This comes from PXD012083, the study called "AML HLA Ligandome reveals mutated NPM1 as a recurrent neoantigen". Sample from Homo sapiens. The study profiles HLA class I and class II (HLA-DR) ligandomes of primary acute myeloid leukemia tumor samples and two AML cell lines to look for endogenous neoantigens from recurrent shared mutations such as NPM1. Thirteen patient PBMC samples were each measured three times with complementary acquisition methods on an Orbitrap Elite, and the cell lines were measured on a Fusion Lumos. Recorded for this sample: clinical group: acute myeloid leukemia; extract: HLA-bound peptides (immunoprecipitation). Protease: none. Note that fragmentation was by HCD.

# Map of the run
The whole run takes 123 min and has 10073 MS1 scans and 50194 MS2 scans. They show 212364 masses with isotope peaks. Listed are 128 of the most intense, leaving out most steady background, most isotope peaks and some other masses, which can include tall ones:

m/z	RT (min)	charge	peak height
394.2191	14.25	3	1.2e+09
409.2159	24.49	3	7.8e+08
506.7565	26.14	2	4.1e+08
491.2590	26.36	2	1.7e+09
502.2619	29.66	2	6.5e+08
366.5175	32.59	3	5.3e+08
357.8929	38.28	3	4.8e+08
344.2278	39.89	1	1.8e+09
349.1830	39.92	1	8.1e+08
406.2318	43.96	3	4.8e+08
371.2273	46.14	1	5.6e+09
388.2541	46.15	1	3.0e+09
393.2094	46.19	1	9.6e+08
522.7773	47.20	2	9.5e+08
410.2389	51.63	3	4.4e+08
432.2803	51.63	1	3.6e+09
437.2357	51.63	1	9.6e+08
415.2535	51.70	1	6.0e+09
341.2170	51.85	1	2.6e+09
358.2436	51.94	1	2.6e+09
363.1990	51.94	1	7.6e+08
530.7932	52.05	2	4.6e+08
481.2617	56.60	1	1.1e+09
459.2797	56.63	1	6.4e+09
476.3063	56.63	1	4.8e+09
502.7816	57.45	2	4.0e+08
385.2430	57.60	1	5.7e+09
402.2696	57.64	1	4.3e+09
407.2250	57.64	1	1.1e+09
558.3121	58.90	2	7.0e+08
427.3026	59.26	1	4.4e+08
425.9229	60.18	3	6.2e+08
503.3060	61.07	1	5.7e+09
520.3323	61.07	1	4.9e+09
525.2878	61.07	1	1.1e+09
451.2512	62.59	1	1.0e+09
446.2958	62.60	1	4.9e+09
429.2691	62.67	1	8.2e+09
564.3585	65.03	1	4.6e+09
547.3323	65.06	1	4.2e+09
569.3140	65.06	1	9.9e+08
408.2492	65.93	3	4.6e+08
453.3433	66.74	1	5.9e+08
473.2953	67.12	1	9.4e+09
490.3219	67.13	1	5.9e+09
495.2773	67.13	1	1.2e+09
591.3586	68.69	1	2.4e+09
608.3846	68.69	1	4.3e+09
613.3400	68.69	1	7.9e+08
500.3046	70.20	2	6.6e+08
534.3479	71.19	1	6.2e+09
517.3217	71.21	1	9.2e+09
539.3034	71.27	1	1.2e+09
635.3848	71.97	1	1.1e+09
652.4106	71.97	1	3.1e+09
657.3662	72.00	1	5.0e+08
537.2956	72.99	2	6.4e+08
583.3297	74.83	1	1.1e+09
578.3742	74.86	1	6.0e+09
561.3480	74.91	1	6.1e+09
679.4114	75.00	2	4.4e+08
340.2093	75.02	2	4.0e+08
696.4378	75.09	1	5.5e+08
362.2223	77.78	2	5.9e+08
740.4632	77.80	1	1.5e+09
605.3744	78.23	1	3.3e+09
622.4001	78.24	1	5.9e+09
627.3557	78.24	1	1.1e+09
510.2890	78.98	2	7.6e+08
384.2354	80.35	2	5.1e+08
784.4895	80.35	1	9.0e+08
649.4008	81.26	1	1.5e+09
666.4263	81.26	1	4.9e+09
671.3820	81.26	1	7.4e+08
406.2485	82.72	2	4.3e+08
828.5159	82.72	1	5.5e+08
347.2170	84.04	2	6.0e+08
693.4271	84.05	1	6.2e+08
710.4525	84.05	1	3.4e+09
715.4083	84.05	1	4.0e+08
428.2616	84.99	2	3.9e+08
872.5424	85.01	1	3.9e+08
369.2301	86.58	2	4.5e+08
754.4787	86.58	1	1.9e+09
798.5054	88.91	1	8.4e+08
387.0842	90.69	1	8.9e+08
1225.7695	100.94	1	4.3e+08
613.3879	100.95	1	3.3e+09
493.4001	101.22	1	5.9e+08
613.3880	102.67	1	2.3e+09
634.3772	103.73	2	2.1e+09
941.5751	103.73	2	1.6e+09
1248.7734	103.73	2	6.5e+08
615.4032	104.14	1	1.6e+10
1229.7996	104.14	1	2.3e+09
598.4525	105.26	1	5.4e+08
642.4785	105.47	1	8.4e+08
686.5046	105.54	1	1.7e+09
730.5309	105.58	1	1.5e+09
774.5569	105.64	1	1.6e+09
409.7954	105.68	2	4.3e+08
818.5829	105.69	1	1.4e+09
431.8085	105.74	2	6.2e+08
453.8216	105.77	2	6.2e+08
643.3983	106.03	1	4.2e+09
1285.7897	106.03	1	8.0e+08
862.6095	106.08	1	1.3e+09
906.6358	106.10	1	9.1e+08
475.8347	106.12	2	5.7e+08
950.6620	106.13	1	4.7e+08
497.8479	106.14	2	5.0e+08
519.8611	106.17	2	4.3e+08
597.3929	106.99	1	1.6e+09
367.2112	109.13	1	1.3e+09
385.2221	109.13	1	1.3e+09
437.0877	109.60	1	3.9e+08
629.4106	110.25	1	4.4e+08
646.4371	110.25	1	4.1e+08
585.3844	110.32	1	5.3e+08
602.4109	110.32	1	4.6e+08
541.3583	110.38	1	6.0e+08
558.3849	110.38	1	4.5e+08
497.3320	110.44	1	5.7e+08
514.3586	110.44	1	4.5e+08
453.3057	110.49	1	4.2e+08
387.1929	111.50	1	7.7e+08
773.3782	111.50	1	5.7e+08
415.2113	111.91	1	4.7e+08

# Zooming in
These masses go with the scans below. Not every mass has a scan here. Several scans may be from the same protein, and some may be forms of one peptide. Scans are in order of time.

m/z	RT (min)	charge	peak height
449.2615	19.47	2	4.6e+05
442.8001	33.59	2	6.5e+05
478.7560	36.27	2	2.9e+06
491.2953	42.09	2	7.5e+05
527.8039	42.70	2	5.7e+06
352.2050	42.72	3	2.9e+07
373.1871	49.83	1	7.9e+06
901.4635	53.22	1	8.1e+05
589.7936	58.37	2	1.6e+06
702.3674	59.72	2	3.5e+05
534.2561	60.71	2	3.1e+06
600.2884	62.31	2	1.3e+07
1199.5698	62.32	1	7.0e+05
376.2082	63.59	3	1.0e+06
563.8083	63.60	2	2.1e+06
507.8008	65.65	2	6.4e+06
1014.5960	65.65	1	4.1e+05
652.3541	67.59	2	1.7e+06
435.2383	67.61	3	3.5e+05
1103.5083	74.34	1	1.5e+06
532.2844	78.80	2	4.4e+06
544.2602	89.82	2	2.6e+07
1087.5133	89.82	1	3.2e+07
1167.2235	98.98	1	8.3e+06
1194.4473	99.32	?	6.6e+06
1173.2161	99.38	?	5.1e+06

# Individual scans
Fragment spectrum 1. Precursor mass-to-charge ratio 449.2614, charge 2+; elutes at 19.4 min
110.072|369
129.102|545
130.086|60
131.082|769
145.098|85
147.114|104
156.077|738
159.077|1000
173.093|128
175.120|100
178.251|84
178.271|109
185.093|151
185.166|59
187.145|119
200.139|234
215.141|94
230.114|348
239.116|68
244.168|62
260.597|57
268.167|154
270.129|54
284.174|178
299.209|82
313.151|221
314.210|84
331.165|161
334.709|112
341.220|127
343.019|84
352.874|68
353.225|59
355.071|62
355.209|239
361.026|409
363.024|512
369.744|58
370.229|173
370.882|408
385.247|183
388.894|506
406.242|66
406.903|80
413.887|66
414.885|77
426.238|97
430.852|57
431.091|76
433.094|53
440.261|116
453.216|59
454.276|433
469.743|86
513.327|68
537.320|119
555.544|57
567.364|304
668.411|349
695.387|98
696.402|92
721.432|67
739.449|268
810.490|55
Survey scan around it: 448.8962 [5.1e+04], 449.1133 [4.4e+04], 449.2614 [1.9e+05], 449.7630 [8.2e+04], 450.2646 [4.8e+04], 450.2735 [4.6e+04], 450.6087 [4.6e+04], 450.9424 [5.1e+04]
Leading candidate: SAATIVAKH - very high
What each peak is:
m/z 110.072: imm(H)
m/z 131.082: a_2
m/z 145.098: internal AT-28
m/z 156.077: y_1
m/z 159.077: b_2
m/z 173.093: internal AT
m/z 187.145: internal TI-28
m/z 200.139: internal AK
m/z 215.141: internal TI
m/z 230.114: b_3
m/z 284.174: y_2
m/z 299.209: internal VAK
m/z 313.151: b_4-18
m/z 314.210: internal TIV
m/z 331.165: b_4
m/z 334.709: y_6^2
m/z 355.209: y_3
m/z 370.229: y_7^2
m/z 385.247: internal ATIV
m/z 426.238: b_5-18
m/z 440.261: prec-18^2
m/z 454.276: y_4
m/z 567.364: y_5
m/z 668.411: y_6
m/z 721.432: y_7-18
m/z 739.449: y_7
m/z 810.490: y_8

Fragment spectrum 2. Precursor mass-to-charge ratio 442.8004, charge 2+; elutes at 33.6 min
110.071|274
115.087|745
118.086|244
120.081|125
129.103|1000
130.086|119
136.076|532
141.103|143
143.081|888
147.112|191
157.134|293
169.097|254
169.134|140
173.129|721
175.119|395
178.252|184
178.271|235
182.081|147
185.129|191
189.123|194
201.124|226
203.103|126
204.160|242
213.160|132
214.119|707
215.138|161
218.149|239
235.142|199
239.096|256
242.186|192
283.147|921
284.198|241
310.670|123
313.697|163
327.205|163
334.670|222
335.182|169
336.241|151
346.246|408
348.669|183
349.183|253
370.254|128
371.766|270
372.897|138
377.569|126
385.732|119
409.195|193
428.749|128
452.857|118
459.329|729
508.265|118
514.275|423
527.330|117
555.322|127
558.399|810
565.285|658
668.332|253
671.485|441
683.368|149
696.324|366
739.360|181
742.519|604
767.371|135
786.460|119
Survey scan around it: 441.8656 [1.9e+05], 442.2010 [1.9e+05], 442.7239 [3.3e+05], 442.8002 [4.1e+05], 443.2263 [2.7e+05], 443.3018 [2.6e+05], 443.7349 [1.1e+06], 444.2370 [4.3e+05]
Leading candidate: AAALVLKAK - very high
What each peak is:
m/z 115.087: a_2
m/z 129.103: y_1-18
m/z 130.086: y_1-17
m/z 143.081: b_2
m/z 147.112: y_1
m/z 201.124: y_2-17
m/z 214.119: b_3
m/z 218.149: y_2
m/z 284.198: internal ALV
m/z 327.205: b_4
m/z 336.241: y_6^2
m/z 346.246: y_3
m/z 371.766: y_7^2
m/z 459.329: y_4
m/z 558.399: y_5
m/z 671.485: y_6
m/z 742.519: y_7

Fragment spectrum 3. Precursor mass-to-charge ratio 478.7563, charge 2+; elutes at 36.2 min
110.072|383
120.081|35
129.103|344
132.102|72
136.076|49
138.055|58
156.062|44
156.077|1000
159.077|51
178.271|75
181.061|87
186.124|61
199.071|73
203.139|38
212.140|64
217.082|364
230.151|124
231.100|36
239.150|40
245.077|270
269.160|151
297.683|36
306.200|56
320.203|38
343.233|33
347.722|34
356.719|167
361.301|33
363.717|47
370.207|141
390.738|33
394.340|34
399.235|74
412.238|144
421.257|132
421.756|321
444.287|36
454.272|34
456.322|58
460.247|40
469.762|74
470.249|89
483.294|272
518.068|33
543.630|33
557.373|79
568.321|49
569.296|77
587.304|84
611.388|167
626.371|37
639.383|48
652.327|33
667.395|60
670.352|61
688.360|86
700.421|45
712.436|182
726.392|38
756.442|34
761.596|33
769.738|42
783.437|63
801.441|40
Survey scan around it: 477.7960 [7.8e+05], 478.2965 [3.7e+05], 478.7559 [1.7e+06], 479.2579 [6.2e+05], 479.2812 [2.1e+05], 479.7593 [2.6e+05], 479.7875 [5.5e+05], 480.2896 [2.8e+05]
Leading candidate: DETKLTLH - very high
What each peak is:
m/z 110.072: imm(H)
m/z 156.077: y_1
m/z 212.140: internal TK-18
m/z 217.082: a_2
m/z 230.151: internal TK
m/z 231.100: internal ET
m/z 245.077: b_2
m/z 269.160: y_2
m/z 297.683: y_5-17^2
m/z 306.200: y_5^2
m/z 343.233: internal TKL
m/z 347.722: y_6-18^2
m/z 356.719: y_6^2
m/z 370.207: y_3
m/z 412.238: y_7-18^2
m/z 456.322: internal KLTL
m/z 470.249: prec-17^2
m/z 483.294: y_4
m/z 569.296: b_5-18
m/z 587.304: b_5
m/z 611.388: y_5
m/z 688.360: b_6
m/z 712.436: y_6
m/z 801.441: b_7

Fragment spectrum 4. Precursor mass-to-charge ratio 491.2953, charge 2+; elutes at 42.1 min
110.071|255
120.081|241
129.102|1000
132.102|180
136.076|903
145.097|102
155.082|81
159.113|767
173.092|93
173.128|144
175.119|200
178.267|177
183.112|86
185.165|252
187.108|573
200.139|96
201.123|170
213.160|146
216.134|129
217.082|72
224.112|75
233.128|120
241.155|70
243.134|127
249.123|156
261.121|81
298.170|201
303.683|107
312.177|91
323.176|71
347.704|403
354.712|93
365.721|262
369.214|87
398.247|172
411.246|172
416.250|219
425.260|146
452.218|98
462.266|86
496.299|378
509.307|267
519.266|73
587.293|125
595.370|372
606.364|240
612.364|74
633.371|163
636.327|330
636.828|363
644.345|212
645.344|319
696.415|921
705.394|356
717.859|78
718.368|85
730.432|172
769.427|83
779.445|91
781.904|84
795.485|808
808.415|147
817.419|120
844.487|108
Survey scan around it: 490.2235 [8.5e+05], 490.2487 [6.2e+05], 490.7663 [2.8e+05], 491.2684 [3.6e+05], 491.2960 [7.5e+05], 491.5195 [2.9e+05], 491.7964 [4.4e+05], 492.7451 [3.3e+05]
Leading candidate: SVVTVAHLR - very high
What each peak is:
m/z 110.071: imm(H)
m/z 159.113: a_2
m/z 175.119: y_1
m/z 187.108: b_2
m/z 369.214: b_4-18
m/z 398.247: y_7^2
m/z 425.260: y_3
m/z 496.299: y_4
m/z 595.370: y_5
m/z 696.415: y_6
m/z 795.485: y_7

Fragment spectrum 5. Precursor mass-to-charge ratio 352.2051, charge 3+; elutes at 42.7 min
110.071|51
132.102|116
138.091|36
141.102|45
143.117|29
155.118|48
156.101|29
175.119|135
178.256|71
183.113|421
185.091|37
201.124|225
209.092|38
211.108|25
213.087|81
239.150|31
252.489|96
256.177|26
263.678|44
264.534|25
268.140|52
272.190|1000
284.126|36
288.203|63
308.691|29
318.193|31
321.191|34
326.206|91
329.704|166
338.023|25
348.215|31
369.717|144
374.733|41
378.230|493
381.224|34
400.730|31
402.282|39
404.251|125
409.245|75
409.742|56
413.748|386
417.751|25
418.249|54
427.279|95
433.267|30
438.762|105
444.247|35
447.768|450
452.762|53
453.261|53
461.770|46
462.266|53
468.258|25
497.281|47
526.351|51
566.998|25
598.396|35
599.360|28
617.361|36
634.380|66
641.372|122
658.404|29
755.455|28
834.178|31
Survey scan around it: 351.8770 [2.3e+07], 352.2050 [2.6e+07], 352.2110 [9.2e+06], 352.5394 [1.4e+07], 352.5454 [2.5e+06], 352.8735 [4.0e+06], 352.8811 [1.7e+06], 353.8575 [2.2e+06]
Leading candidate: EVAPDVRLR - very high
What each peak is:
m/z 175.119: y_1
m/z 185.091: internal PD-28
m/z 201.124: a_2
m/z 211.108: b_2-18
m/z 213.087: internal PD
m/z 252.489: y_6^3
m/z 256.177: internal VR
m/z 263.678: y_4-17^2
m/z 272.190: y_4^2
m/z 284.126: internal APD
m/z 288.203: y_2
m/z 321.191: y_5-17^2
m/z 329.704: y_5^2
m/z 369.717: y_6-17^2
m/z 378.230: y_6^2
m/z 413.748: y_7^2
m/z 427.279: y_3-17
m/z 468.258: internal PDVR
m/z 526.351: y_4-17
m/z 641.372: y_5-17
m/z 658.404: y_5
m/z 755.455: y_6

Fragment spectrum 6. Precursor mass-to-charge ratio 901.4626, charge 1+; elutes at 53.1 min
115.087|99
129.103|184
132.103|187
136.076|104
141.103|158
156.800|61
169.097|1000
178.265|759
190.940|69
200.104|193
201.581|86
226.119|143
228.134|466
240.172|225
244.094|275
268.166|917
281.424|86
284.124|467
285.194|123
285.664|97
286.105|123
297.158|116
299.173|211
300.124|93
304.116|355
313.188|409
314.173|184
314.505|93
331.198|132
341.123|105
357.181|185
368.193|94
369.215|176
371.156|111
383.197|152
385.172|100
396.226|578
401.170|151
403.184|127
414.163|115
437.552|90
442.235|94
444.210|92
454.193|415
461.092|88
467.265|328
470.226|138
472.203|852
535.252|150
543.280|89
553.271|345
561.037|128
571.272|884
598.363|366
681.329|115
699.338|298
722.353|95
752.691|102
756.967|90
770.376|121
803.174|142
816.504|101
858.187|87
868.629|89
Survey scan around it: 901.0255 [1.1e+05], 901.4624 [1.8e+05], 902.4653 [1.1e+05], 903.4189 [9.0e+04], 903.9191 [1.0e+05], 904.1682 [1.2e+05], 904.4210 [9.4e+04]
Leading candidate: TSDPAVQAI - high
What each peak is:
m/z 132.103: y_1
m/z 268.166: internal PAV
m/z 284.124: internal DPA
m/z 299.173: internal AVQ
m/z 304.116: b_3
m/z 313.188: y_3-18
m/z 331.198: y_3
m/z 371.156: internal SDPA
m/z 383.197: internal DPAV
m/z 396.226: internal PAVQ
m/z 401.170: b_4
m/z 444.210: a_5
m/z 454.193: b_5-18
m/z 467.265: internal PAVQA
m/z 472.203: b_5
m/z 543.280: a_6
m/z 553.271: b_6-18
m/z 571.272: b_6
m/z 598.363: y_6
m/z 681.329: b_7-18
m/z 699.338: b_7
m/z 770.376: b_8

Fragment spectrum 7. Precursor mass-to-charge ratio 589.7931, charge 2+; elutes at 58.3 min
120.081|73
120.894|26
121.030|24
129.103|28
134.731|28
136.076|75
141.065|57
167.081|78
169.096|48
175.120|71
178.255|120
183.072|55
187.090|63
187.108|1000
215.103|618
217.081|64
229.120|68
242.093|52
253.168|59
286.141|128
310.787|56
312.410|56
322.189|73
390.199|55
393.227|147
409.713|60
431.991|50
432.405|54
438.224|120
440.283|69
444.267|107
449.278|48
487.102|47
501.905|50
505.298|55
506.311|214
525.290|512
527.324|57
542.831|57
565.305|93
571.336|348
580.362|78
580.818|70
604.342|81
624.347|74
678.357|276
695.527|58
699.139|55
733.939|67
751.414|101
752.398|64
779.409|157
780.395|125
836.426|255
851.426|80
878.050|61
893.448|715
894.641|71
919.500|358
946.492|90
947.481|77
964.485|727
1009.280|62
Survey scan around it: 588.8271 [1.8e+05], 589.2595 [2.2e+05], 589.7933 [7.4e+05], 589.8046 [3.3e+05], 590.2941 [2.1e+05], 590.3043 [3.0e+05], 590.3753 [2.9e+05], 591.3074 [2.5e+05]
Leading candidate: DVAGGTGDIAFR - very high
What each peak is:
m/z 120.081: imm(F)
m/z 175.120: y_1
m/z 187.108: a_2
m/z 215.103: b_2
m/z 229.120: internal DI
m/z 286.141: b_3
m/z 322.189: y_2
m/z 393.227: y_3
m/z 409.713: y_8-18^2
m/z 438.224: y_9-18^2
m/z 506.311: y_4
m/z 678.357: y_6
m/z 779.409: y_7
m/z 836.426: y_8
m/z 893.448: y_9
m/z 946.492: y_10-18
m/z 964.485: y_10

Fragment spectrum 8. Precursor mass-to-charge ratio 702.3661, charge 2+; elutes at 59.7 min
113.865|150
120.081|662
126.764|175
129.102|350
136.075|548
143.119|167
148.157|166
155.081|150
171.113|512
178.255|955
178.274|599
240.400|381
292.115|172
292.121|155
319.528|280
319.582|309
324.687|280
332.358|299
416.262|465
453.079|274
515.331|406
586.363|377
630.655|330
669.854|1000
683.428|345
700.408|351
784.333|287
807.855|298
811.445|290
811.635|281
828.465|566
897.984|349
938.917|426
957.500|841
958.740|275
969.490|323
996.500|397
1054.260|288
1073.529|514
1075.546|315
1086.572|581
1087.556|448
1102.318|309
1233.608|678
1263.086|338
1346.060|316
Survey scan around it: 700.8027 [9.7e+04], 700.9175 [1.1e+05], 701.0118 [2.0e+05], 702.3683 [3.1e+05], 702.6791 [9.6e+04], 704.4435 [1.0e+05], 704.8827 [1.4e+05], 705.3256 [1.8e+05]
Leading candidate: VAFEEQNAVLQR - very high
What each peak is:
m/z 120.081: imm(F)
m/z 143.119: a_2
m/z 171.113: b_2
m/z 416.262: y_3
m/z 515.331: y_4
m/z 586.363: y_5
m/z 700.408: y_6
m/z 811.445: y_7-17
m/z 828.465: y_7
m/z 957.500: y_8
m/z 1086.572: y_9
m/z 1233.608: y_10

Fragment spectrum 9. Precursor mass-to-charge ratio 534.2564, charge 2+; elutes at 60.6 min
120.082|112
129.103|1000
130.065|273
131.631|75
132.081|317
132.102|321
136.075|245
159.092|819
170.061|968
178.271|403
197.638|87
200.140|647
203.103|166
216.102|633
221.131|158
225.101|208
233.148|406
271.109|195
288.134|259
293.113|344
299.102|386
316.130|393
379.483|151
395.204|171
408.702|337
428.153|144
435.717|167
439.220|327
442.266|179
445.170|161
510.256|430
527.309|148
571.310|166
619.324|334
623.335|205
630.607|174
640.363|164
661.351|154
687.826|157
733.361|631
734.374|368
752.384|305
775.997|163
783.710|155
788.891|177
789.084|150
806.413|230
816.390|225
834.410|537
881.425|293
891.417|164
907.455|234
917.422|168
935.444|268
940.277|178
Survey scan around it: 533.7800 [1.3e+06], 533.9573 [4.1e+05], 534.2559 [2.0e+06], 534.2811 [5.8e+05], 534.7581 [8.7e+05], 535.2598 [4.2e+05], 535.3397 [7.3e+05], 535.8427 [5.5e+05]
Leading candidate: WEEIAKEY - high; or WEELEKFS - very low
What each peak is (best match):
m/z 136.075: imm(Y)
m/z 159.092: imm(W)
m/z 288.134: a_2
m/z 293.113: y_2-18
m/z 316.130: b_2
m/z 439.220: y_3
m/z 442.266: internal EIAK
m/z 445.170: b_3
m/z 510.256: y_4
m/z 623.335: y_5
m/z 734.374: y_6-18
m/z 752.384: y_6
m/z 881.425: y_7

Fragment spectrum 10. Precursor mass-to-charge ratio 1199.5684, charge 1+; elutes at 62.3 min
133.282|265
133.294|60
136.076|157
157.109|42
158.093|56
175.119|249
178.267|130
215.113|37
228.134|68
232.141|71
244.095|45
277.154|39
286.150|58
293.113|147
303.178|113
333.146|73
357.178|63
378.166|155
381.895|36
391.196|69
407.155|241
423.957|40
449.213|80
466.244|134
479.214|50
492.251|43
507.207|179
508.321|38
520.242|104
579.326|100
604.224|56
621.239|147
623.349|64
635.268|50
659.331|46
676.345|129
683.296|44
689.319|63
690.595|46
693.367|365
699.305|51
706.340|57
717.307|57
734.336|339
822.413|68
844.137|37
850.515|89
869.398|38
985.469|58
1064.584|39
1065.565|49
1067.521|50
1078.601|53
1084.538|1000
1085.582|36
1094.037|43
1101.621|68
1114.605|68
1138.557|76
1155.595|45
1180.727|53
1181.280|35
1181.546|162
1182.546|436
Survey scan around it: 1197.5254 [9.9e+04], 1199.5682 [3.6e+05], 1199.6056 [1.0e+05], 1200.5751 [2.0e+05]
Leading candidate: DVYENLYAGR - very high
What each peak is:
m/z 136.076: imm(Y)
m/z 157.109: y_1-18
m/z 175.119: y_1
m/z 228.134: internal NL
m/z 232.141: y_2
m/z 277.154: internal LY
m/z 293.113: internal YE
m/z 303.178: y_3
m/z 357.178: internal ENL
m/z 378.166: b_3
m/z 391.196: internal NLY
m/z 407.155: internal YEN
m/z 466.244: y_4
m/z 479.214: a_4
m/z 507.207: b_4
m/z 520.242: internal YENL
m/z 579.326: y_5
m/z 604.224: b_5-17
m/z 676.345: y_6-17
m/z 693.367: y_6
m/z 706.340: a_6
m/z 717.307: b_6-17
m/z 734.336: b_6
m/z 822.413: y_7
m/z 985.469: y_8
m/z 1067.521: y_9-17
m/z 1084.538: y_9
m/z 1181.546: prec-18
m/z 1182.546: prec-17

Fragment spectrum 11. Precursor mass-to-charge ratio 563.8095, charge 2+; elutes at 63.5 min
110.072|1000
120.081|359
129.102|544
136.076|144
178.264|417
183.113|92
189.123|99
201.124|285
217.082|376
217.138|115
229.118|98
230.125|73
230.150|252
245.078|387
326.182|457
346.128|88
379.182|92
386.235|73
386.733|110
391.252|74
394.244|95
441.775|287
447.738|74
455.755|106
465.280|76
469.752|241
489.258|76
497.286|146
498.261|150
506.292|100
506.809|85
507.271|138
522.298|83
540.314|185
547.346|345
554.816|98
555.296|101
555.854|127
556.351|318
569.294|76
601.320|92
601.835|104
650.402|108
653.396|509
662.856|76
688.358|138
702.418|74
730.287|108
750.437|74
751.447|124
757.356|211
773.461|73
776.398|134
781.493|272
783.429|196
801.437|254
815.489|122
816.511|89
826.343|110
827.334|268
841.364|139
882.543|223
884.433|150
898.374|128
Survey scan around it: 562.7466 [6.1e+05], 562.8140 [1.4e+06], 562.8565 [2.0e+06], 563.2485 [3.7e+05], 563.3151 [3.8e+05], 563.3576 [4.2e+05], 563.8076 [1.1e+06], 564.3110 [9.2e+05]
Compared with scan 3, the neutral mass is about 170.11 Da heavier. Shared peaks include that scan's b_2, b_6 and b_7. Shifted by that mass, divided by the ion's charge: that scan's y_1 to 326.182 (y_3 here), y_3 to 540.314 (y_5 here), y_4 to 653.396 (y_6 here), y_5 to 781.493 (y_7 here), y_5^2 to 391.252 (y_7^2 here).
Leading candidate: DETKLTLHGL - very high
What each peak is:
m/z 110.072: imm(H)
m/z 189.123: y_2
m/z 217.082: a_2
m/z 230.150: internal TK
m/z 245.078: b_2
m/z 326.182: y_3
m/z 346.128: b_3
m/z 391.252: y_7^2
m/z 441.775: y_8^2
m/z 465.280: internal LTLH
m/z 469.752: b_8^2
m/z 489.258: b_9-18^2
m/z 497.286: y_9-18^2
m/z 498.261: b_9^2
m/z 506.292: y_9^2
m/z 522.298: y_5-18
m/z 540.314: y_5
m/z 555.296: prec-17^2
m/z 569.294: b_5-18
m/z 653.396: y_6
m/z 688.358: b_6
m/z 781.493: y_7
m/z 783.429: b_7-18
m/z 801.437: b_7
m/z 882.543: y_8

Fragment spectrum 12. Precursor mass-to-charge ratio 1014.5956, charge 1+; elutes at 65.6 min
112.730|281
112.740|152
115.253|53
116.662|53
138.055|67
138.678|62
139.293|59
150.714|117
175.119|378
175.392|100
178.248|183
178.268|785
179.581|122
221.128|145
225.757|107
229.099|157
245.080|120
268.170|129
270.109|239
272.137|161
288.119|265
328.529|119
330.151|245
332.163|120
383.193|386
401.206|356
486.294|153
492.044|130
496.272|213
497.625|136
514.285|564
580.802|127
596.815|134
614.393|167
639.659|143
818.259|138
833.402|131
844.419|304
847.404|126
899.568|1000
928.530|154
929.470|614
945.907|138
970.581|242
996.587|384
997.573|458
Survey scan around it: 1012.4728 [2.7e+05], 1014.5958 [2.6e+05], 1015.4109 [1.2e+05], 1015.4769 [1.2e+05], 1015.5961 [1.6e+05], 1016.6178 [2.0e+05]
Leading candidate: DATLLIVNR - very high
What each peak is:
m/z 175.119: y_1
m/z 288.119: b_3
m/z 383.193: b_4-18
m/z 401.206: b_4
m/z 486.294: a_5
m/z 496.272: b_5-18
m/z 514.285: b_5
m/z 614.393: y_5
m/z 899.568: y_8
m/z 996.587: prec-18
m/z 997.573: prec-17

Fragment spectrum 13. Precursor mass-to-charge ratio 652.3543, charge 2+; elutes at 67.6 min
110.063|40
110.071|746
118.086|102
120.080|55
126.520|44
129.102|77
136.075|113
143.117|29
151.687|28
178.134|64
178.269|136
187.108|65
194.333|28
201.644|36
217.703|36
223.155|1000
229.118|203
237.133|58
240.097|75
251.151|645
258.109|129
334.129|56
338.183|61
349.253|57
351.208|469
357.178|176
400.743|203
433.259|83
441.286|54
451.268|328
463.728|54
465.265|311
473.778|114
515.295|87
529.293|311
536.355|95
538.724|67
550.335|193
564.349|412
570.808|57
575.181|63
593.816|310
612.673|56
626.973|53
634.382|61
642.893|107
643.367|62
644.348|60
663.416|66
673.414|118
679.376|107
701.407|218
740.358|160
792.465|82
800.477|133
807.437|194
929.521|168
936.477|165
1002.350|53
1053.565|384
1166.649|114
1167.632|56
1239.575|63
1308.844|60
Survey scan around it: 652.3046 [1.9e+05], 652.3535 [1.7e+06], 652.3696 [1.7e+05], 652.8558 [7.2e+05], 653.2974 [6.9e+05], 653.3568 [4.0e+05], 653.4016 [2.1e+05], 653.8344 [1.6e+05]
Leading candidate: HISLLHVEQEV - very high
What each peak is:
m/z 110.071: imm(H)
m/z 118.086: y_1
m/z 223.155: a_2
m/z 229.118: y_2-18
m/z 237.133: internal HV
m/z 240.097: internal EQ-18
m/z 251.151: b_2
m/z 258.109: internal EQ
m/z 338.183: b_3
m/z 351.208: b_6^2
m/z 357.178: y_3-18
m/z 400.743: b_7^2
m/z 433.259: b_4-18
m/z 451.268: b_4
m/z 465.265: b_8^2
m/z 529.293: b_9^2
m/z 536.355: a_5
m/z 564.349: b_5
m/z 593.816: b_10^2
m/z 673.414: a_6
m/z 701.407: b_6
m/z 740.358: y_6
m/z 800.477: b_7
m/z 929.521: b_8
m/z 1053.565: y_9
m/z 1166.649: y_10

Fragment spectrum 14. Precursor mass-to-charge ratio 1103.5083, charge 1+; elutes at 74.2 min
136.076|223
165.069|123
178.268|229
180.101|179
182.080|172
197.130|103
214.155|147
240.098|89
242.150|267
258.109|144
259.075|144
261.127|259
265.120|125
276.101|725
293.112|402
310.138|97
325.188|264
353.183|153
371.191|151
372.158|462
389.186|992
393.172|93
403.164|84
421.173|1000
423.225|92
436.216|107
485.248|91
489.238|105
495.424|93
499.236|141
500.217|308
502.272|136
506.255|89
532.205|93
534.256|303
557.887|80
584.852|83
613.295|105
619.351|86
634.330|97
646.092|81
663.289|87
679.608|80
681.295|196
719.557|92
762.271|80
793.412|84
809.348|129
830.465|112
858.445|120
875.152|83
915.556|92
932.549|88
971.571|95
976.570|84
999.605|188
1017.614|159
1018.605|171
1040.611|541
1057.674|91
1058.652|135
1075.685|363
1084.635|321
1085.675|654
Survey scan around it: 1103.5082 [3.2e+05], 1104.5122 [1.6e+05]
Leading candidate: YEQLM[+15.9949]QLY - very high
What each peak is:
m/z 136.076: imm(Y)
m/z 182.080: y_1
m/z 265.120: a_2
m/z 293.112: b_2
m/z 353.183: internal EQL-18
m/z 371.191: internal EQL
m/z 389.186: internal QLM[+15.9949]
m/z 393.172: a_3
m/z 421.173: b_3
m/z 423.225: y_3
m/z 502.272: internal LM[+15.9949]QL
m/z 534.256: b_4
m/z 663.289: b_5-18
m/z 681.295: b_5
m/z 809.348: b_6

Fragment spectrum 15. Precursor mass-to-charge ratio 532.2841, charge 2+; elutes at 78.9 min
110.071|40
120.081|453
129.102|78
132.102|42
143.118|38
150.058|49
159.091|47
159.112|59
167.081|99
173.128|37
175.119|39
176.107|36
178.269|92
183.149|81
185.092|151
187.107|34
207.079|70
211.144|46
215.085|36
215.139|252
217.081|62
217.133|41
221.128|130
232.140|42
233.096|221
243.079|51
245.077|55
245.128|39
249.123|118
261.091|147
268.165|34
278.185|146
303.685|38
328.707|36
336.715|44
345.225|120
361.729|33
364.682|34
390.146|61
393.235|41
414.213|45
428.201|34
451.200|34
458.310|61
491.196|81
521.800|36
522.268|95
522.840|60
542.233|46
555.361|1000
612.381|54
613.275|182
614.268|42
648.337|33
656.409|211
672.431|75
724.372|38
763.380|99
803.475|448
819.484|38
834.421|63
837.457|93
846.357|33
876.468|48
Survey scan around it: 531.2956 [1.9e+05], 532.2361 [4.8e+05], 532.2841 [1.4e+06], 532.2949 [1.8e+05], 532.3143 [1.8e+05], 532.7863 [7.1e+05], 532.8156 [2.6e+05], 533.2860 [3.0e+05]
Leading candidate: EMFTPILGR - very high
What each peak is:
m/z 120.081: imm(F)
m/z 175.119: y_1
m/z 183.149: internal PI-28
m/z 211.144: internal PI
m/z 221.128: internal FT-28
m/z 232.140: y_2
m/z 233.096: a_2
m/z 243.079: b_2-18
m/z 249.123: internal FT
m/z 261.091: b_2
m/z 278.185: y_5^2
m/z 328.707: y_6^2
m/z 345.225: y_3
m/z 390.146: b_3-18
m/z 393.235: y_7-18^2
m/z 458.310: y_4
m/z 491.196: b_4-18
m/z 555.361: y_5
m/z 656.409: y_6
m/z 803.475: y_7

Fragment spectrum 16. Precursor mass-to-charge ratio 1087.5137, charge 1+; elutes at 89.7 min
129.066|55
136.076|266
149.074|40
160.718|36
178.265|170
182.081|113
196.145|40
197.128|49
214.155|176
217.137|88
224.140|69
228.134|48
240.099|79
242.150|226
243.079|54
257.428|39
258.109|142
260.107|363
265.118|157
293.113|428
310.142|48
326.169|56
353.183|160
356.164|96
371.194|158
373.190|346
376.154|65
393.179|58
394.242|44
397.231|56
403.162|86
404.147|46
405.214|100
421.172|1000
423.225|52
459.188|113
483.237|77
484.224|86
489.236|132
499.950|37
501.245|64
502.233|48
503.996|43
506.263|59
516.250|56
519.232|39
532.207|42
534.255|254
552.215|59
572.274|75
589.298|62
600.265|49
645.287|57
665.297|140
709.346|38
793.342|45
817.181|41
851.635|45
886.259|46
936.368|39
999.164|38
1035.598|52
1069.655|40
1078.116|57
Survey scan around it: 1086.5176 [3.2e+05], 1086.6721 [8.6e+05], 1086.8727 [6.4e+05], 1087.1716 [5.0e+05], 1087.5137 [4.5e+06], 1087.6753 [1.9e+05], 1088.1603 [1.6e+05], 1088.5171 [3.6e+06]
Against scan 14, the neutral mass is about 15.99 Da lighter. Recurring here: that scan's b_2, b_3, b_4, y_1 and y_3. Moved by the same mass: scan 14's b_5 to 665.297.
Leading candidate: YEQLMQLY - very high
What each peak is:
m/z 136.076: imm(Y)
m/z 182.081: y_1
m/z 265.118: a_2
m/z 293.113: b_2
m/z 353.183: internal EQL-18
m/z 371.194: internal EQL
m/z 373.190: internal QLM
m/z 393.179: a_3
m/z 405.214: y_3-18
m/z 421.172: b_3
m/z 423.225: y_3
m/z 502.233: internal EQLM
m/z 506.263: a_4
m/z 516.250: b_4-18
m/z 534.255: b_4
m/z 665.297: b_5

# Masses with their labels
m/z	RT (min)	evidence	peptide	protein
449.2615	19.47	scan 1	SAATIVAKH	TLN1 (or a close relative)
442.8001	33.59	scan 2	AAALVLKAK	TLN1
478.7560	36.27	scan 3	DETKLTLH	DDX39A (or a close relative)
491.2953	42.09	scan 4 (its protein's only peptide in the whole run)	SVVTVAHLR	RNF41 (rests on one peptide)
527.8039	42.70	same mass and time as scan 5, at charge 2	EVAPDVRLR	TLN1
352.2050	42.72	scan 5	EVAPDVRLR	TLN1
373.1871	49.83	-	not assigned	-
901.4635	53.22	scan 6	TSDPAVQAI	TLN1
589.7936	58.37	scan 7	DVAGGTGDIAFR	COQ5
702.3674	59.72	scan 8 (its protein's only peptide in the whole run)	VAFEEQNAVLQR	HMG20B (rests on one peptide)
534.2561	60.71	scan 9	WEEIAKEY	COQ5
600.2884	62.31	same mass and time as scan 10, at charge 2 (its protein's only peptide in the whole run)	DVYENLYAGR	MAPKAPK2 (rests on one peptide)
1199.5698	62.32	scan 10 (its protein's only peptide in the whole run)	DVYENLYAGR	MAPKAPK2 (rests on one peptide)
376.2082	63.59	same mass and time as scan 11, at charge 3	DETKLTLHGL	DDX39A (or a close relative)
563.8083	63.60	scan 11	DETKLTLHGL	DDX39A (or a close relative)
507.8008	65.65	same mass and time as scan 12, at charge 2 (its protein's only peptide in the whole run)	DATLLIVNR	RNF40 (rests on one peptide)
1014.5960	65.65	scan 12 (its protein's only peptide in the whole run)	DATLLIVNR	RNF40 (rests on one peptide)
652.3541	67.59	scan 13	HISLLHVEQEV	ABCF3
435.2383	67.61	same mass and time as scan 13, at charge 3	HISLLHVEQEV	ABCF3
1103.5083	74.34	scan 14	YEQLM[+15.9949]QLY	RPS15
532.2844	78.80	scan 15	EMFTPILGR	ERMP1
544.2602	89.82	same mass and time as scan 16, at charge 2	YEQLMQLY	RPS15
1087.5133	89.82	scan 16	YEQLMQLY	RPS15
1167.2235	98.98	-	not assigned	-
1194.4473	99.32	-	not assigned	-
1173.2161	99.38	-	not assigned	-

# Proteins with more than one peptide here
- Scans 1, 2, 5 and 6: 4 peptides of Talin-1 (TLN1, Q9Y490). These scans cover residues 679-687, 1142-1150, 1493-1501 and 2227-2235 of its 2541 residues. 1 of the peptides could also come from a close relative.
- Scans 3 and 11: 2 peptides of ATP-dependent RNA helicase DDX39A (DDX39A, O00148). These scans cover residues 252-261 of its 427 residues. Each could also come from a close relative.
- Scans 7 and 9: 2 peptides of 2-methoxy-6-polyprenyl-1,4-benzoquinol methylase, mitochondrial (COQ5, Q5HYK3). These scans cover residues 112-123 and 148-155 of its 327 residues.